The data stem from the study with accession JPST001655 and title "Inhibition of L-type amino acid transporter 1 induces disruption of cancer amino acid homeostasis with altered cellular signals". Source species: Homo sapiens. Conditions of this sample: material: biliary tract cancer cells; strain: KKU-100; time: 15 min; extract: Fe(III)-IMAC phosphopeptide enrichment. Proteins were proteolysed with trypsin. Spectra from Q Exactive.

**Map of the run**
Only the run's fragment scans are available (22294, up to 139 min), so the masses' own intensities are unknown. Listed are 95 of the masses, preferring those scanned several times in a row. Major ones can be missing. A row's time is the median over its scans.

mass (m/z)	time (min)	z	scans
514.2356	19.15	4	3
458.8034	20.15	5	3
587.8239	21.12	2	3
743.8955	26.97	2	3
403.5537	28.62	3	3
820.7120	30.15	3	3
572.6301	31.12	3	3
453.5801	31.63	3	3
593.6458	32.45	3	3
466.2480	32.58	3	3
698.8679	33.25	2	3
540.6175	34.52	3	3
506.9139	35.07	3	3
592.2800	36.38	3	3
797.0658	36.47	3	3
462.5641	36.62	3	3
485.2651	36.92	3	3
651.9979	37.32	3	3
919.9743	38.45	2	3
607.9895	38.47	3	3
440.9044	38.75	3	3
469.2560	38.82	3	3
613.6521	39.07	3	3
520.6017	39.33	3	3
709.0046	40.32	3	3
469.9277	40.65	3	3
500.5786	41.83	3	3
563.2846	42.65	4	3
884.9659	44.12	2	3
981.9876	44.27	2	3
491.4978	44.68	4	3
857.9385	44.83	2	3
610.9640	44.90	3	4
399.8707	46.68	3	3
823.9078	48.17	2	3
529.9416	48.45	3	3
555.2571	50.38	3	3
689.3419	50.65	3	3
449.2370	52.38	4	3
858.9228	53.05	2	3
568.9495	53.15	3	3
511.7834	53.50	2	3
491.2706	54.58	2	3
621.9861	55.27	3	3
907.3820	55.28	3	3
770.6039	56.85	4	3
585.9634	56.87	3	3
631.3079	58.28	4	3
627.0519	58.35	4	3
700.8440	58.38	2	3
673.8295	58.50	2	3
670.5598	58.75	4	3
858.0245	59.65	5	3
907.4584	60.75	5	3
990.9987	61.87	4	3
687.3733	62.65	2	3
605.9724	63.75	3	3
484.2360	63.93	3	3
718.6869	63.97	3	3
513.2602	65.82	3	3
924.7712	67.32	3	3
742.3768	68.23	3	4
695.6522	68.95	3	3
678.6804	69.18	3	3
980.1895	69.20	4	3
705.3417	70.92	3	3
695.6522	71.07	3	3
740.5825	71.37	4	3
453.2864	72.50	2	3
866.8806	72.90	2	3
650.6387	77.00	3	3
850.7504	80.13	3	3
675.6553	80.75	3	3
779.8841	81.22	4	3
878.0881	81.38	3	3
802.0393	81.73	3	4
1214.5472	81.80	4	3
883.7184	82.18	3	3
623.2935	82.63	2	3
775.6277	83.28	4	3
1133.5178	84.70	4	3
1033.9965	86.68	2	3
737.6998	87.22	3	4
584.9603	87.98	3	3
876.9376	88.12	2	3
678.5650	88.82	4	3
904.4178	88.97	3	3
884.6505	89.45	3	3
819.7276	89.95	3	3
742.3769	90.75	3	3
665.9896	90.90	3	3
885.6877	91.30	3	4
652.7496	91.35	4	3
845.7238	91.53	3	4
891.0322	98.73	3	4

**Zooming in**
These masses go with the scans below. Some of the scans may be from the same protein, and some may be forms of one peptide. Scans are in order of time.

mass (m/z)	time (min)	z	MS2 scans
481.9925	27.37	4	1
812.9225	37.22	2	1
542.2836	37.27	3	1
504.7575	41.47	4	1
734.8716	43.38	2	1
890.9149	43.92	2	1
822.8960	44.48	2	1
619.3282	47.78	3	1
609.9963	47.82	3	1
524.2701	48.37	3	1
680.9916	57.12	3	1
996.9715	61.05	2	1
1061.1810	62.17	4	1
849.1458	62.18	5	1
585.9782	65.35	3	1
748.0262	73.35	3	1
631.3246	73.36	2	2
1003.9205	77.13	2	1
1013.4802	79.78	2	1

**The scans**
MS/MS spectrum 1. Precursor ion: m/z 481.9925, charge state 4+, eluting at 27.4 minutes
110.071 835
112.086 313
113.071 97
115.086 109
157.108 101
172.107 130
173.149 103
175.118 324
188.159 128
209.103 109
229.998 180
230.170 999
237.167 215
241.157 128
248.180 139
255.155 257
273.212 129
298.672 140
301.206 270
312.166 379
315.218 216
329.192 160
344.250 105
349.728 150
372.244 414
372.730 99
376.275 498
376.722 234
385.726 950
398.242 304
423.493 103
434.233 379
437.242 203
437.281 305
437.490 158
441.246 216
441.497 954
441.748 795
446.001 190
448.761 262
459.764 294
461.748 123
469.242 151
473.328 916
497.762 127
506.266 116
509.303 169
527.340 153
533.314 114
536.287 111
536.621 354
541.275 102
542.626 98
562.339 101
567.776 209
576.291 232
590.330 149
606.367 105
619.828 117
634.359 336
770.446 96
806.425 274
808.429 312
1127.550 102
Peak identities:
ion	m/z
imm. H	110.071
imm. R-NH3	112.086
cleaved tag	230.170
y2(2+)	237.167
b3(2+)	255.155
a1	273.212
b4(2+)	298.672
b1	301.206
y3(2+)	315.218
a2	344.250
b2	372.244
y4(2+)	372.730
y1	376.275
b5(2+)	376.722
b6(2+)	434.233
y5-H2O(2+)	437.242
y2	473.328
b3	509.303
Putative IDs:
* (+229.16)-AAHSRN(+0.98)S(+79.97)M(+15.99)DRPK(+229.16) (prob. 85%)
* (+229.16)-AAHSRNS(+79.97)M(+15.99)DRPK(+229.16) via the M+1 peak (prob. 5%)
Deamidation and a 13C precursor both add about 1 Da.
Protein: Ensconsin (MAP7, Q14244)

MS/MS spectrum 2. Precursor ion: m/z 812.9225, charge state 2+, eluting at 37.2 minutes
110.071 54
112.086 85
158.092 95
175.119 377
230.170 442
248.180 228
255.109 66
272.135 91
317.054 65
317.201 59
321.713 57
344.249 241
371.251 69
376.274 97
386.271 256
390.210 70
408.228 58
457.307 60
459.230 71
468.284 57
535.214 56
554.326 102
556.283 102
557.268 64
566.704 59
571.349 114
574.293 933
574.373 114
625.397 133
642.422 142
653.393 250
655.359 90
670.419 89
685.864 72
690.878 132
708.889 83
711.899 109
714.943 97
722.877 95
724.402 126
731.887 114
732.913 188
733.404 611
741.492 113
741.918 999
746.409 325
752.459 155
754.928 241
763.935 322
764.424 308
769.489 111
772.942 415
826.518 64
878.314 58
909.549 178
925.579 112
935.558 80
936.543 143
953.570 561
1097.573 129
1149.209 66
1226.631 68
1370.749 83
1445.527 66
Peak identities:
ion	m/z
imm. R-NH3	112.086
y1-NH3	158.092
y1	175.119
cleaved tag	230.170
y2-NH3	272.135
b1	386.271
y3	390.210
b2	457.307
y4-H2O	459.230
b3-NH3	554.326
y5-H2O	556.283
y5-NH3	557.268
b3	571.349
y5	574.293
a4	642.422
b4-NH3	653.393
b4	670.419
a5	741.492
b5-NH3	752.459
p-H3PO4(2+)	763.935
b5	769.489
b7-H3PO4	953.570
Putative IDs:
* (+229.16)-RANVVTT(+79.97)PSTNR (prob. 95%)
Protein: Isoform 6 of Ankyrin repeat and KH domain-containing protein 1 (ANKHD1, Q8IWZ3-6) (or a close relative)

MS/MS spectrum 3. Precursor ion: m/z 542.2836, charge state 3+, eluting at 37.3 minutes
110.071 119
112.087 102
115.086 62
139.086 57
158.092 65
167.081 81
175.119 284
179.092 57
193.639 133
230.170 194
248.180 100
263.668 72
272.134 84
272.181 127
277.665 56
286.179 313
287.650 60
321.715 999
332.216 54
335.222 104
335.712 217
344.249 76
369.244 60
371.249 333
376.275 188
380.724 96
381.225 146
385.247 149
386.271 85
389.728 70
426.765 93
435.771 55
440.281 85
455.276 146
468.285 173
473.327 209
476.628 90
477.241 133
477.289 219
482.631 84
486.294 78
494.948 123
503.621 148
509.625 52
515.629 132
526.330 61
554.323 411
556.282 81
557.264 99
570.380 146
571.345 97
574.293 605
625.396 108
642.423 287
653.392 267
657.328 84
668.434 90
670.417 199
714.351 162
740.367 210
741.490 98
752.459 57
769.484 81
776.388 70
Same neutral mass as scan 2, in a different charge state and at about the same time. The peaks in common include that scan's b1, b3, b4, b5, y1 and y5.
Peak identities:
ion	m/z
imm. R-NH3	112.087
y1-NH3	158.092
y1	175.119
b1(2+)	193.639
cleaved tag	230.170
y2-NH3	272.134
b3-NH3(2+)	277.665
b3(2+)	286.179
y5(2+)	287.650
b4(2+)	335.712
b5(2+)	385.247
b1	386.271
b6-H2O(2+)	426.765
b6(2+)	435.771
b2-NH3	440.281
y4	477.241
b7-H3PO4(2+)	477.289
p-H3PO4(3+)	509.625
b3-NH3	554.323
y5-H2O	556.282
y5-NH3	557.264
b3	571.345
y5	574.293
a4	642.423
b4-NH3	653.392
y6-H3PO4	657.328
b4	670.417
a5	741.490
b5-NH3	752.459
b5	769.484
Putative IDs:
* (+229.16)-RANVVTT(+79.97)PSTNR (prob. 95%)
* (+229.16)-RANVVT(+79.97)TPSTNR (prob. 5%)
Positional isomers that this scan does not fully resolve.
Protein: Isoform 6 of Ankyrin repeat and KH domain-containing protein 1 (ANKHD1, Q8IWZ3-6) (or a close relative)

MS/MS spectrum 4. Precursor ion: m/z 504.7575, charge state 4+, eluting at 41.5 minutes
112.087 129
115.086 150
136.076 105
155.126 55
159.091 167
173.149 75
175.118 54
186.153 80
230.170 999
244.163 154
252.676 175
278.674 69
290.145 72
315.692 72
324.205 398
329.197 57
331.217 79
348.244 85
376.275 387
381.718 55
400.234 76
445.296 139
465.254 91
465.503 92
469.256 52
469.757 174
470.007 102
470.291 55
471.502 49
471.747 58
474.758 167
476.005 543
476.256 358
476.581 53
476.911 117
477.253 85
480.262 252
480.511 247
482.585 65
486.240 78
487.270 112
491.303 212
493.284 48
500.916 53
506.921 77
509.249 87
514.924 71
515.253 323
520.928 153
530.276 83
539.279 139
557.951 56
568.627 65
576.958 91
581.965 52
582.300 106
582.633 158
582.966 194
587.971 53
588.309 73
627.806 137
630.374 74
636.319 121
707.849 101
Peak identities: no ion series assigned
Putative IDs: not identified

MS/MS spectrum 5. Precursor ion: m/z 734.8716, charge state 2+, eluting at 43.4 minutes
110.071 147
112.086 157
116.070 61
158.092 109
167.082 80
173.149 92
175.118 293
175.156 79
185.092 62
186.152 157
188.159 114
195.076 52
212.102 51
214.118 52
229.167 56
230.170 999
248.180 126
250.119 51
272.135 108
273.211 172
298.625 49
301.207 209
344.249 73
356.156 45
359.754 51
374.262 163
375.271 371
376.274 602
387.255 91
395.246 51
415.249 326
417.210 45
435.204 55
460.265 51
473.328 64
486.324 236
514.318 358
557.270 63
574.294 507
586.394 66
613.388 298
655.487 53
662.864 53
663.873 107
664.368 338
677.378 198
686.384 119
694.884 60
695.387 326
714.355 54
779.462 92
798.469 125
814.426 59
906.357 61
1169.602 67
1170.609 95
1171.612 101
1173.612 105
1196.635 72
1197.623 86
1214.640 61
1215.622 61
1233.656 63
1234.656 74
Relative to scan 3, this peptide measures about 156.10 Da lighter. Recurring here: that scan's y1 and y5. Moved by the same mass: that scan's b3 to 415.249 (b2 here), b4 to 514.318 (b3 here), b5 to 613.388 (b4 here).
Peak identities:
ion	m/z
imm. R-NH3	112.086
y1-NH3	158.092
y1	175.118
cleaved tag	230.170
y2-NH3	272.135
a1	273.211
b1	301.207
a2	387.255
b2	415.249
a3	486.324
b3	514.318
y5-NH3	557.270
y5	574.294
b4	613.388
b10-H3PO4	1196.635
Putative IDs:
* (+229.16)-ANVVTT(+79.97)PSTNR (prob. 85%)
* (+229.16)-ANVVT(+79.97)TPSTNR (prob. 10%)
Positional isomers that this scan does not fully resolve.
Protein: Isoform 6 of Ankyrin repeat and KH domain-containing protein 1 (ANKHD1, Q8IWZ3-6) (or a close relative)

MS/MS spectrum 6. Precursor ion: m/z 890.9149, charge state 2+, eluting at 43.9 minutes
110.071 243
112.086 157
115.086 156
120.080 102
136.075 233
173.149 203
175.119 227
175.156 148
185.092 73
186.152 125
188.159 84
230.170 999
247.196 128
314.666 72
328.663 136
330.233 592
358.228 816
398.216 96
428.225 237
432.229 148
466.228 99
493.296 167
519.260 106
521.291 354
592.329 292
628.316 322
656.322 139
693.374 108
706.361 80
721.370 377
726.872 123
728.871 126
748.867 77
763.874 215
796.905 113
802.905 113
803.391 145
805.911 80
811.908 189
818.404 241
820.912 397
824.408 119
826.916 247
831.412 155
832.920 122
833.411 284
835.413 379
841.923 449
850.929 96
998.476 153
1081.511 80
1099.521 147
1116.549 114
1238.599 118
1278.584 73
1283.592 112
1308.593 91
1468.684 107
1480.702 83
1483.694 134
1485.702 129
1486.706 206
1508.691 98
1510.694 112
Peak identities:
ion	m/z
imm. R-NH3	112.086
imm. Y	136.075
y1	175.119
int(PS)	185.092
cleaved tag	230.170
a1	330.233
b1	358.228
y4-H3PO4	428.225
a2	493.296
b2	521.291
b3	592.329
b8(2+)	628.316
a4	693.374
b4	721.370
b5	835.413
p-H3PO4(2+)	841.923
b6	998.476
b7-H2O	1081.511
b7	1099.521
b8-NH3	1238.599
Putative IDs:
* (+229.16)-QYAENYTRPSS(+79.97)R (prob. 65%)
* (+229.16)-QYAENYTRPS(+79.97)SR (prob. 30%)
Positional isomers that this scan does not fully resolve.
Protein: Leucine-rich repeat flightless-interacting protein 2 (LRRFIP2, Q9Y608)

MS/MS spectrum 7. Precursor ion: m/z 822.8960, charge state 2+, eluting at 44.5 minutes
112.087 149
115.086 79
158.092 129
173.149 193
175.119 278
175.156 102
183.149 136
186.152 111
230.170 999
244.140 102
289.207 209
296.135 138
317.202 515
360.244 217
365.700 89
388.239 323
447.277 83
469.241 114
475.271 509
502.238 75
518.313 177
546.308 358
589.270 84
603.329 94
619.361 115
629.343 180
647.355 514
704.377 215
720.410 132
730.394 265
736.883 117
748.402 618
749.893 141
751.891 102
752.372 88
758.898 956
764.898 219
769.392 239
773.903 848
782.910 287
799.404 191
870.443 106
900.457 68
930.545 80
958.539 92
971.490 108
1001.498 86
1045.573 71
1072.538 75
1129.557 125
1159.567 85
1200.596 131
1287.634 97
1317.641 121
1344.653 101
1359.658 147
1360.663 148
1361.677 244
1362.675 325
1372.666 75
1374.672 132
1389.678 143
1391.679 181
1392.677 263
Peak identities:
ion	m/z
imm. R-NH3	112.087
y1-NH3	158.092
y1	175.119
cleaved tag	230.170
y2-H3PO4	244.140
a1	289.207
b1	317.202
a2	360.244
b2	388.239
a3	447.277
int(PLSGN)	469.241
b3	475.271
y5-H3PO4	502.238
a4	518.313
b4	546.308
y6-H3PO4	589.270
a5	619.361
b5-H2O	629.343
b5	647.355
a6	720.410
b6-H2O	730.394
b6	748.402
p-H3PO4(2+)	773.903
y8-H3PO4	799.404
y9-H3PO4	900.457
a8	930.545
b8	958.539
y10-H3PO4	1001.498
b9	1045.573
y11-H3PO4	1072.538
y12-H3PO4	1159.567
Putative IDs:
* (+229.16)-SASATTPLSGNSS(+79.97)R (prob. 90%)
* (+229.16)-SASATTPLSGNS(+79.97)SR (prob. 10%)
Positional isomers that this scan does not fully resolve.
Protein: Leucine-rich repeat flightless-interacting protein 2 (LRRFIP2, Q9Y608)

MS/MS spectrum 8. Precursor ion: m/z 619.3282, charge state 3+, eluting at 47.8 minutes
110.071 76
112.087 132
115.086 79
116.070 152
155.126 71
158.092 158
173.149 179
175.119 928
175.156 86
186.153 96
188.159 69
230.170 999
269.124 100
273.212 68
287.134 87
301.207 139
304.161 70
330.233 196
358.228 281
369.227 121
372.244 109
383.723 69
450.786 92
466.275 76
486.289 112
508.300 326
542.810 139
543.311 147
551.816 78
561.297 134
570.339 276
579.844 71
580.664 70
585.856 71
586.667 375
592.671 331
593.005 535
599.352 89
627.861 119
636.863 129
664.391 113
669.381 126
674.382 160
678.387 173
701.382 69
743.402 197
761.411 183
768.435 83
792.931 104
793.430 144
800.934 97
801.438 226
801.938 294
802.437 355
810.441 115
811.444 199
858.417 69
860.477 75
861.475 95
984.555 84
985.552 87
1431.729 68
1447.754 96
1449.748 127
Peak identities:
ion	m/z
imm. R-NH3	112.087
y1-NH3	158.092
y1	175.119
cleaved tag	230.170
y2-NH3	287.134
y2	304.161
a1	330.233
b1	358.228
b4(2+)	450.786
b2	486.289
b5(2+)	508.300
b6-H3PO4(2+)	542.810
b3	543.311
y5	561.297
p-H3PO4(3+)	586.667
b7-H3PO4(2+)	599.352
b8-H3PO4(2+)	627.861
y10-H3PO4(2+)	636.863
y6	674.382
b9-H3PO4(2+)	678.387
y7-H3PO4	743.402
Putative IDs:
* (+229.16)-QQGK(+229.16)DS(+79.97)LGTVER (prob. 99%)
Protein: Chromosome-associated kinesin KIF4A (KIF4A, O95239)

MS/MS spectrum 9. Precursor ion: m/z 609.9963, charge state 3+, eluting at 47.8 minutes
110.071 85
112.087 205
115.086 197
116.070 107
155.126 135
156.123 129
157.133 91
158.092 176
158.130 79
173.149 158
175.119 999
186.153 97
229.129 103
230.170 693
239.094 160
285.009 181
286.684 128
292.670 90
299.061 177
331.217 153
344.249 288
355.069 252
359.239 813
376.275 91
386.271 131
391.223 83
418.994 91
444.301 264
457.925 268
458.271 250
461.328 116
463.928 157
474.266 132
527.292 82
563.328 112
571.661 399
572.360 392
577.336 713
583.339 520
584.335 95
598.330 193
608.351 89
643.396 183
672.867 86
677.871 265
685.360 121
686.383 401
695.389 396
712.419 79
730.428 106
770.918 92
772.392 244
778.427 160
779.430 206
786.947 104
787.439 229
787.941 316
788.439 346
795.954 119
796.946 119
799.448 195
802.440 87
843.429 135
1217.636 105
Peak identities:
ion	m/z
imm. R-NH3	112.087
y1-NH3	158.092
y1	175.119
y2-NH3	229.129
cleaved tag	230.170
b3-H3PO4(2+)	292.670
y3	359.239
b1	386.271
y4	474.266
p-H3PO4(3+)	577.336
b3-H3PO4	584.335
y9-H3PO4(2+)	608.351
y10-H3PO4(2+)	672.867
b8-H3PO4(2+)	686.383
Putative IDs:
* (+229.16)-RES(+79.97)VSK(+229.16)EDLAR (prob. 90%)
* (+229.16)-RESVS(+79.97)K(+229.16)EDLAR (prob. 5%)
Positional isomers that this scan does not fully resolve.
Protein: Pantothenate kinase 3 (PANK3, Q9H999)

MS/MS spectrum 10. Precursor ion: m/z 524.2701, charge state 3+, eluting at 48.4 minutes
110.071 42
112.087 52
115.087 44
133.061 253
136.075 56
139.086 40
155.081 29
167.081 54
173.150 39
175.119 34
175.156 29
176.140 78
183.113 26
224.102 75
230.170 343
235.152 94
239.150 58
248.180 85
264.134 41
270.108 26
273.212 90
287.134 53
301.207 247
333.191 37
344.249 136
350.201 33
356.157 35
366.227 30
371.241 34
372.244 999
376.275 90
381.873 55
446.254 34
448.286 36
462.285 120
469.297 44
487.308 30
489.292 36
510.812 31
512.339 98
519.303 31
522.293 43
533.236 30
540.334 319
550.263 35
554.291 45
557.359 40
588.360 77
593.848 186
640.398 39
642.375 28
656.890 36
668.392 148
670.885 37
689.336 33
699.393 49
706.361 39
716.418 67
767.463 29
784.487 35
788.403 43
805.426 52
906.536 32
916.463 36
Peak identities:
ion	m/z
imm. R-NH3	112.087
y1	133.061
int(PG)	155.081
cleaved tag	230.170
y3-NH3	270.108
a1	273.212
y3	287.134
b1	301.207
a2	344.249
y4-H3PO4	356.157
b2	372.244
b7(2+)	462.285
b3	469.297
b8(2+)	510.812
a4	512.339
b4	540.334
y6-H3PO4	550.263
b10-H3PO4(2+)	593.848
a5	640.398
b11-H3PO4(2+)	642.375
b5	668.392
b12-H3PO4(2+)	670.885
y7-H3PO4	706.361
b6	767.463
y8-H3PO4	805.426
b7-NH3	906.536
Putative IDs:
* (+229.16)-AAPAQVRPPS(+79.97)PGN (prob. 99%)
Protein: Ensconsin (MAP7, Q14244)

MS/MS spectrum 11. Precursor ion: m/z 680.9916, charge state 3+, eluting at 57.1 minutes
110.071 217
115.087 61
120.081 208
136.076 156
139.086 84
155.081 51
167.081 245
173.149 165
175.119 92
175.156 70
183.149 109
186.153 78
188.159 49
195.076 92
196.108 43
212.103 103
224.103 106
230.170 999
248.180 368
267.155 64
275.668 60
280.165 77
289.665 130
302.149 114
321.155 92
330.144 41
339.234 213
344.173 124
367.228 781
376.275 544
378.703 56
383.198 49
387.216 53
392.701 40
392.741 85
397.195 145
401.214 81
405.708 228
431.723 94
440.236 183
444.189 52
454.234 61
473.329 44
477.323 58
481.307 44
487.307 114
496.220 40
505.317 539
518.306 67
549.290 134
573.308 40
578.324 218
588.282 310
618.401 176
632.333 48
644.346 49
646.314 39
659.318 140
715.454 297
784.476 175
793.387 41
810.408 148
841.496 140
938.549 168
Peak identities:
ion	m/z
imm. H	110.071
imm. Y	136.076
int(PG)	155.081
int(PN)	212.103
cleaved tag	230.170
b3(2+)	289.665
a1	339.234
b1	367.228
y1	376.275
y5-H3PO4(2+)	392.741
b5-H3PO4(2+)	405.708
b6-H3PO4(2+)	454.234
y2-H2O	487.307
y2	505.317
y8-H3PO4(2+)	518.306
b3	578.324
y3	618.401
y4	715.454
y5-H3PO4	784.476
b5-H3PO4	810.408
y6-H3PO4	841.496
y7-H3PO4	938.549
Putative IDs:
* (+229.16)-HPNYS(+79.97)PPGS(+79.97)PIEK(+229.16) (prob. 99%)
Protein: Zinc finger transcription factor Trps1 (TRPS1, Q9UHF7)

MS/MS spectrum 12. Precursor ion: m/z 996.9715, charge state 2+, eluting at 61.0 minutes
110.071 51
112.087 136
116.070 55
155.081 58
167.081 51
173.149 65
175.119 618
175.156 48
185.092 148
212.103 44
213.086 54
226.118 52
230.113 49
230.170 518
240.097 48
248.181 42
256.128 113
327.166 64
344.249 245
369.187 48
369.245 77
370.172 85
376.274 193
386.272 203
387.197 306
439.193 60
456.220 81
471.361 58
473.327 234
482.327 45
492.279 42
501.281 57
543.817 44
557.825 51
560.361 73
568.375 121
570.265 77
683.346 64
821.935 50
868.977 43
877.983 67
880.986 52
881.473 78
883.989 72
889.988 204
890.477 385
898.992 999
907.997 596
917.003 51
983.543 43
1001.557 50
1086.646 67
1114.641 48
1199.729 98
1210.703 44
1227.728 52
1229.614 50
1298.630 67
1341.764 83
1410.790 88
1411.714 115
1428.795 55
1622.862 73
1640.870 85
Peak identities:
ion	m/z
imm. R-NH3	112.087
y1	175.119
cleaved tag	230.170
y3-H2O	369.187
y3-NH3	370.172
b1	386.272
y3	387.197
y7-NH3(2+)	439.193
y4-H3PO4	456.220
a2	471.361
b2-NH3	482.327
b8-H3PO4(2+)	501.281
b9-H3PO4(2+)	557.825
b3-H3PO4	568.375
y5-H3PO4	570.265
y6-H3PO4	683.346
b8-H3PO4	1001.557
b9-H3PO4	1114.641
b10-H3PO4	1227.728
y12-H3PO4	1229.614
b11-H3PO4	1341.764
Putative IDs:
* (+229.16)-RLS(+79.97)SSSATLLNS(+79.97)PDR (prob. 90%)
Protein: Ensconsin (MAP7, Q14244)

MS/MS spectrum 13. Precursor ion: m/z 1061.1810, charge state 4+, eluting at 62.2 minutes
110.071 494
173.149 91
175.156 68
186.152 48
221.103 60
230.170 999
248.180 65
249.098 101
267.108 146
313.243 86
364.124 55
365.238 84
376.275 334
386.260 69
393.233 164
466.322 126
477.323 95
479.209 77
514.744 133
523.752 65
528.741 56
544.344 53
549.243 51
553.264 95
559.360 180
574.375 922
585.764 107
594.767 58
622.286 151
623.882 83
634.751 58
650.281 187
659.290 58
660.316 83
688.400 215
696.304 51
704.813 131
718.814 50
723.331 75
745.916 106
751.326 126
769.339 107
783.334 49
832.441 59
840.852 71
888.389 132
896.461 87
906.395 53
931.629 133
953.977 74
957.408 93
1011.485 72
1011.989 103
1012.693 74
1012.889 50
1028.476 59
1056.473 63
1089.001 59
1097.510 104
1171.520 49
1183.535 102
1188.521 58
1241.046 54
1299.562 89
Peak identities:
ion	m/z
imm. H	110.071
cleaved tag	230.170
int(EH-H2O)	249.098
int(EH)	267.108
a1	365.238
y1	376.275
b1	393.233
y4(2+)	466.322
y2	477.323
int(WK(+229.16))	544.344
b2	553.264
y5(2+)	559.360
y3	574.375
b3-H3PO4	622.286
y6(2+)	623.882
b8-H3PO4(2+)	634.751
y7(2+)	688.400
y8(2+)	745.916
b4-H3PO4	751.326
b5-H3PO4	888.389
y11(2+)	896.461
y4	931.629
y12(2+)	953.977
y13(2+)	1011.485
y13(2+)+i	1011.989
y15-NH3(2+)	1089.001
y15(2+)	1097.510
y17(2+)	1183.535
y18(2+)	1241.046
Putative IDs:
* (+229.16)-YC(+57.02)S(+79.97)EHS(+79.97)VNEHEDGDGDDDEGDDEEWK(+229.16)PTK(+229.16) (prob. 99%)
Protein: Chromosome-associated kinesin KIF4A (KIF4A, O95239)

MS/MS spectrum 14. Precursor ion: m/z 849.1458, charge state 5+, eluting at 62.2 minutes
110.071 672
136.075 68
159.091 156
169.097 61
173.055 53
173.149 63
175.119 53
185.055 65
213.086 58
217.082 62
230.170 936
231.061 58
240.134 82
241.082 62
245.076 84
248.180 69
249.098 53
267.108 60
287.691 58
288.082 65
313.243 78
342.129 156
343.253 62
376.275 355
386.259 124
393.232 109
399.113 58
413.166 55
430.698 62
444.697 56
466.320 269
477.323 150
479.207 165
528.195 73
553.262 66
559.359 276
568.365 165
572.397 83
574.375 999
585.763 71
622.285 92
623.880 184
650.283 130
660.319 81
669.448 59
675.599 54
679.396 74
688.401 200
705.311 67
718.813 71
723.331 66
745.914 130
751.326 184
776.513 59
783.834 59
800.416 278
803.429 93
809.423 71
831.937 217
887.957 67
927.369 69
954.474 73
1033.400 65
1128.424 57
Same neutral mass as scan 13, at another charge and at about the same time. Shared peaks include scan 13's y1, y2, y3, y4(2+), y5(2+), y6(2+), y7(2+) and y8(2+).
Peak identities:
ion	m/z
imm. H	110.071
imm. Y	136.075
imm. W	159.091
int(DG)	173.055
int(ED-CO)	217.082
cleaved tag	230.170
int(DD)	231.061
int(ED)	245.076
int(EH-H2O)	249.098
int(EH)	267.108
y3(2+)	287.691
int(DGD)	288.082
y1	376.275
b1	393.232
b5-H3PO4(2+)	444.697
y4(2+)	466.320
y2	477.323
b6-H3PO4(2+)	528.195
b2	553.262
y5(2+)	559.359
y3	574.375
b3-H3PO4	622.285
y6(2+)	623.880
y7-H2O(2+)	679.396
y7(2+)	688.401
y8(2+)	745.914
b4-H3PO4	751.326
y9(2+)	803.429
y10(2+)	831.937
Putative IDs:
* (+229.16)-YC(+57.02)S(+79.97)EHS(+79.97)VNEHEDGDGDDDEGDDEEWK(+229.16)PTK(+229.16) (prob. 99%)
Protein: Chromosome-associated kinesin KIF4A (KIF4A, O95239)

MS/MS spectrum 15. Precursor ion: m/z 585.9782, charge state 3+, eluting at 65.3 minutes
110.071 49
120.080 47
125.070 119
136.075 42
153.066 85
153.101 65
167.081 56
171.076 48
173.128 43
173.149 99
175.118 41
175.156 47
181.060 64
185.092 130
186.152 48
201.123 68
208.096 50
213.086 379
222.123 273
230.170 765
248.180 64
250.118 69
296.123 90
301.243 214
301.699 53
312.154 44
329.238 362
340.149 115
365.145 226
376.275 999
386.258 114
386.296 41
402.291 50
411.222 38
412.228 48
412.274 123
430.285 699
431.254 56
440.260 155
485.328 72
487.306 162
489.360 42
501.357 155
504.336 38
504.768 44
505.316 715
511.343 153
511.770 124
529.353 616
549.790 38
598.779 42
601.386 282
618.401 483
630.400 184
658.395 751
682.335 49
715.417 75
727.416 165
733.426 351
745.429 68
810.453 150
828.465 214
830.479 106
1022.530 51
Peak identities:
ion	m/z
int(TV-CO)	173.128
int(PD-CO)	185.092
int(TV)	201.123
int(PD)	213.086
cleaved tag	230.170
a1	301.243
b1	329.238
y1	376.275
a2	402.291
b2-H2O	412.274
b2	430.285
y2-H2O	487.306
a3	501.357
y2	505.316
b3-H2O	511.343
b3	529.353
y3	618.401
a4	630.400
b4	658.395
y4-H2O	715.417
b5-H2O	727.416
y4	733.426
b5	745.429
b6-H3PO4	828.465
y5	830.479
Putative IDs:
* (+229.16)-VTVEST(+79.97)PDLEK(+229.16) (prob. 90%)
* (+229.16)-VTVES(+79.97)TPDLEK(+229.16) (prob. 5%)
Positional isomers that this scan does not fully resolve.
Protein: Ensconsin (MAP7, Q14244)

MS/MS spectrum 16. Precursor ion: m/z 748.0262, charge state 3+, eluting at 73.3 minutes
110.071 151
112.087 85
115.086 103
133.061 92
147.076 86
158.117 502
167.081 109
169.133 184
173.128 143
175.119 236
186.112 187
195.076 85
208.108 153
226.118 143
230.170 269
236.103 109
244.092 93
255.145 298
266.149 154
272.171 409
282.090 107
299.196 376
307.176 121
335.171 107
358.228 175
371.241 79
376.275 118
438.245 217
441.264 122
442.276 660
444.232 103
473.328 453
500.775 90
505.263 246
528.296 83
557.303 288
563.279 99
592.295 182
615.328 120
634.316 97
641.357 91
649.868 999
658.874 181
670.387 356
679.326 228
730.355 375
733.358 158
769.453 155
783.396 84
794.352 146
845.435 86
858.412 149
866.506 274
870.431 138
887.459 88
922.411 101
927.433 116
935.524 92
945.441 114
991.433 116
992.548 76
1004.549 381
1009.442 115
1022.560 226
Peak identities: no ion series assigned
Putative IDs: no confident match

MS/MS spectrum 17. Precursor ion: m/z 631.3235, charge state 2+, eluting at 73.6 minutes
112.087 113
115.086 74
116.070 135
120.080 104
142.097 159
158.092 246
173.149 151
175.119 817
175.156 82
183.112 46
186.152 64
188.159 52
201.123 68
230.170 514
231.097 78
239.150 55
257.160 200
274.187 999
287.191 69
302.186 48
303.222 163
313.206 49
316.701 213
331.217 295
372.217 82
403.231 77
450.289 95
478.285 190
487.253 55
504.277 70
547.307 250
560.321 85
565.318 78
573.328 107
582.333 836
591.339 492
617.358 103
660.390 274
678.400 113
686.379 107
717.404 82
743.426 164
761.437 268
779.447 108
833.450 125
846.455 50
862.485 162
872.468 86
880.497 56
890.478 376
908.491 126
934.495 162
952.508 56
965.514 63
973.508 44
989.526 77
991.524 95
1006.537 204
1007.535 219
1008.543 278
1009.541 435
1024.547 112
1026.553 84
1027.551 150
Peak identities:
ion	m/z
imm. R-NH3	112.087
imm. F	120.080
y1-NH3	158.092
y1	175.119
cleaved tag	230.170
int(TE)	231.097
y2-NH3	257.160
y2	274.187
a1	303.222
b1	331.217
y3	403.231
a2	450.289
b2	478.285
y4-NH3	487.253
y4	504.277
b3-H3PO4	547.307
p-H3PO4(2+)	582.333
y5	617.358
b4-H3PO4	660.390
y6-H3PO4	686.379
b5-H3PO4	761.437
y7-H3PO4	833.450
b6-H3PO4	890.478
Putative IDs:
* (+229.16)-TFS(+79.97)LTEVR (prob. 85%)
* (+229.16)-TFSLT(+79.97)EVR (prob. 10%)
Positional isomers that this scan does not fully resolve.
Protein: Chromosome-associated kinesin KIF4A (KIF4A, O95239)

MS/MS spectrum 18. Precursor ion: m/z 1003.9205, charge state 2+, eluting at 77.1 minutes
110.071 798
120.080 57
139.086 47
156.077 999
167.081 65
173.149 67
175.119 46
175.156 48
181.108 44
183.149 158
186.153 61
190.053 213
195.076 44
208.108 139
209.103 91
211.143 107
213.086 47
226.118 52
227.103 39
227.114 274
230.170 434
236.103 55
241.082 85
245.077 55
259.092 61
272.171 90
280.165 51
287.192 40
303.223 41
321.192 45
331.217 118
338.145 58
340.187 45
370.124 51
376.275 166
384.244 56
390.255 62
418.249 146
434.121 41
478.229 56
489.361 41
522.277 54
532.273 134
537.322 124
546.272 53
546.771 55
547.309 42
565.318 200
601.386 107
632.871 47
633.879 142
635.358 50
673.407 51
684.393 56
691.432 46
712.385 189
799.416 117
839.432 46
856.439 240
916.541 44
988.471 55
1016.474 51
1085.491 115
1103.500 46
Peak identities:
ion	m/z
imm. H	110.071
imm. F	120.080
y1	156.077
int(PI-CO)	183.149
y2-H2O	209.103
int(PI)	211.143
y2	227.114
cleaved tag	230.170
int(EE-H2O)	241.082
int(EE)	259.092
a1	303.223
b1	331.217
y3-H2O	338.145
int(PIE)	340.187
a2	390.255
b2	418.249
a3	537.322
b3-H2O	547.309
b3	565.318
a4	684.393
b4	712.385
b5	799.416
b6	856.439
a7	988.471
b7	1016.474
b8-H3PO4	1085.491
Putative IDs:
* (+229.16)-TSFFSGC(+57.02)S(+79.97)PIEEEAH (prob. 99%)
Protein: Chromosome-associated kinesin KIF4A (KIF4A, O95239) (or a close relative)

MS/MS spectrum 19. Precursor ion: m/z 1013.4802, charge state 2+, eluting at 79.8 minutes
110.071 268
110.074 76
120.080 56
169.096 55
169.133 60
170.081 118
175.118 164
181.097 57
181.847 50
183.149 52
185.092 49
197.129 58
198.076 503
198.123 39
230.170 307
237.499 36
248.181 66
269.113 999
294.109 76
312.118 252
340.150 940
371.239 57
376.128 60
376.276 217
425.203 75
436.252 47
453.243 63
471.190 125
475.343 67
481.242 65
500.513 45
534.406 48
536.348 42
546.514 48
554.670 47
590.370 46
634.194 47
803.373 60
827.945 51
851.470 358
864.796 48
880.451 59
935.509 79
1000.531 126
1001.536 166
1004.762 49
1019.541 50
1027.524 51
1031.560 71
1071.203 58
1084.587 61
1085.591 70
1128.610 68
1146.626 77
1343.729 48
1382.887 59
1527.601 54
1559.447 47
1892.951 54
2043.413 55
Peak identities: no ion series assigned
Putative IDs: unknown

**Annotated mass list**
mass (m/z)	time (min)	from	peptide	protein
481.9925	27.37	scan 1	(+229.16)-AAHSRN(+0.98)S(+79.97)M(+15.99)DRPK(+229.16)	MAP7
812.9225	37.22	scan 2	(+229.16)-RANVVTT(+79.97)PSTNR	ANKHD1 (or a close relative)
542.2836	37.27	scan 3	(+229.16)-RANVVTT(+79.97)PSTNR (site uncertain)	ANKHD1 (or a close relative)
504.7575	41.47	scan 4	unknown	-
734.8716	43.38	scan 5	(+229.16)-ANVVTT(+79.97)PSTNR (site uncertain)	ANKHD1 (or a close relative)
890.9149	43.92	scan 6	(+229.16)-QYAENYTRPSS(+79.97)R (site uncertain)	LRRFIP2
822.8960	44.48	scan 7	(+229.16)-SASATTPLSGNSS(+79.97)R (site uncertain)	LRRFIP2
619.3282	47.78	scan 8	(+229.16)-QQGK(+229.16)DS(+79.97)LGTVER	KIF4A
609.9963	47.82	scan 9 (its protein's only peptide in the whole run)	(+229.16)-RES(+79.97)VSK(+229.16)EDLAR (site uncertain)	PANK3 (rests on one peptide)
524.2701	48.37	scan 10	(+229.16)-AAPAQVRPPS(+79.97)PGN	MAP7
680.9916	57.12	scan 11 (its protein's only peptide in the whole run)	(+229.16)-HPNYS(+79.97)PPGS(+79.97)PIEK(+229.16)	TRPS1 (rests on one peptide)
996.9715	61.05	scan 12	(+229.16)-RLS(+79.97)SSSATLLNS(+79.97)PDR	MAP7
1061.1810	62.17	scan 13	(+229.16)-YC(+57.02)S(+79.97)EHS(+79.97)VNEHEDGDGDDDEGDDEEWK(+229.16)PTK(+229.16)	KIF4A
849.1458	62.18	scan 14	(+229.16)-YC(+57.02)S(+79.97)EHS(+79.97)VNEHEDGDGDDDEGDDEEWK(+229.16)PTK(+229.16)	KIF4A
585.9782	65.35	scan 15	(+229.16)-VTVEST(+79.97)PDLEK(+229.16) (site uncertain)	MAP7
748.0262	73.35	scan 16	unknown	-
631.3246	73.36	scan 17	(+229.16)-TFS(+79.97)LTEVR (site uncertain)	KIF4A
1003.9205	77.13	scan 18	(+229.16)-TSFFSGC(+57.02)S(+79.97)PIEEEAH	KIF4A (or a close relative)
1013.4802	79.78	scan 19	unknown	-

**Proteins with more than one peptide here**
- Scans 1, 10, 12 and 15: 4 peptides of Ensconsin (MAP7, Q14244). These scans cover residues 198-212, 262-273, 356-368 and 668-678 of its 749 residues.
- Scans 2, 3 and 5: 2 peptides of Isoform 6 of Ankyrin repeat and KH domain-containing protein 1 (ANKHD1, Q8IWZ3-6). These scans cover residues 1532-1543 of its 2617 residues. Each could also come from a close relative.
- Scans 6 and 7: 2 peptides of Leucine-rich repeat flightless-interacting protein 2 (LRRFIP2, Q9Y608). These scans cover residues 299-310 and 312-325 of its 721 residues.
- Scans 8, 13, 14, 17 and 18: 4 peptides of Chromosome-associated kinesin KIF4A (KIF4A, O95239). These scans cover residues 799-806, 1046-1074, 1121-1132 and 1218-1232 of its 1232 residues. 1 of the peptides could also come from a close relative.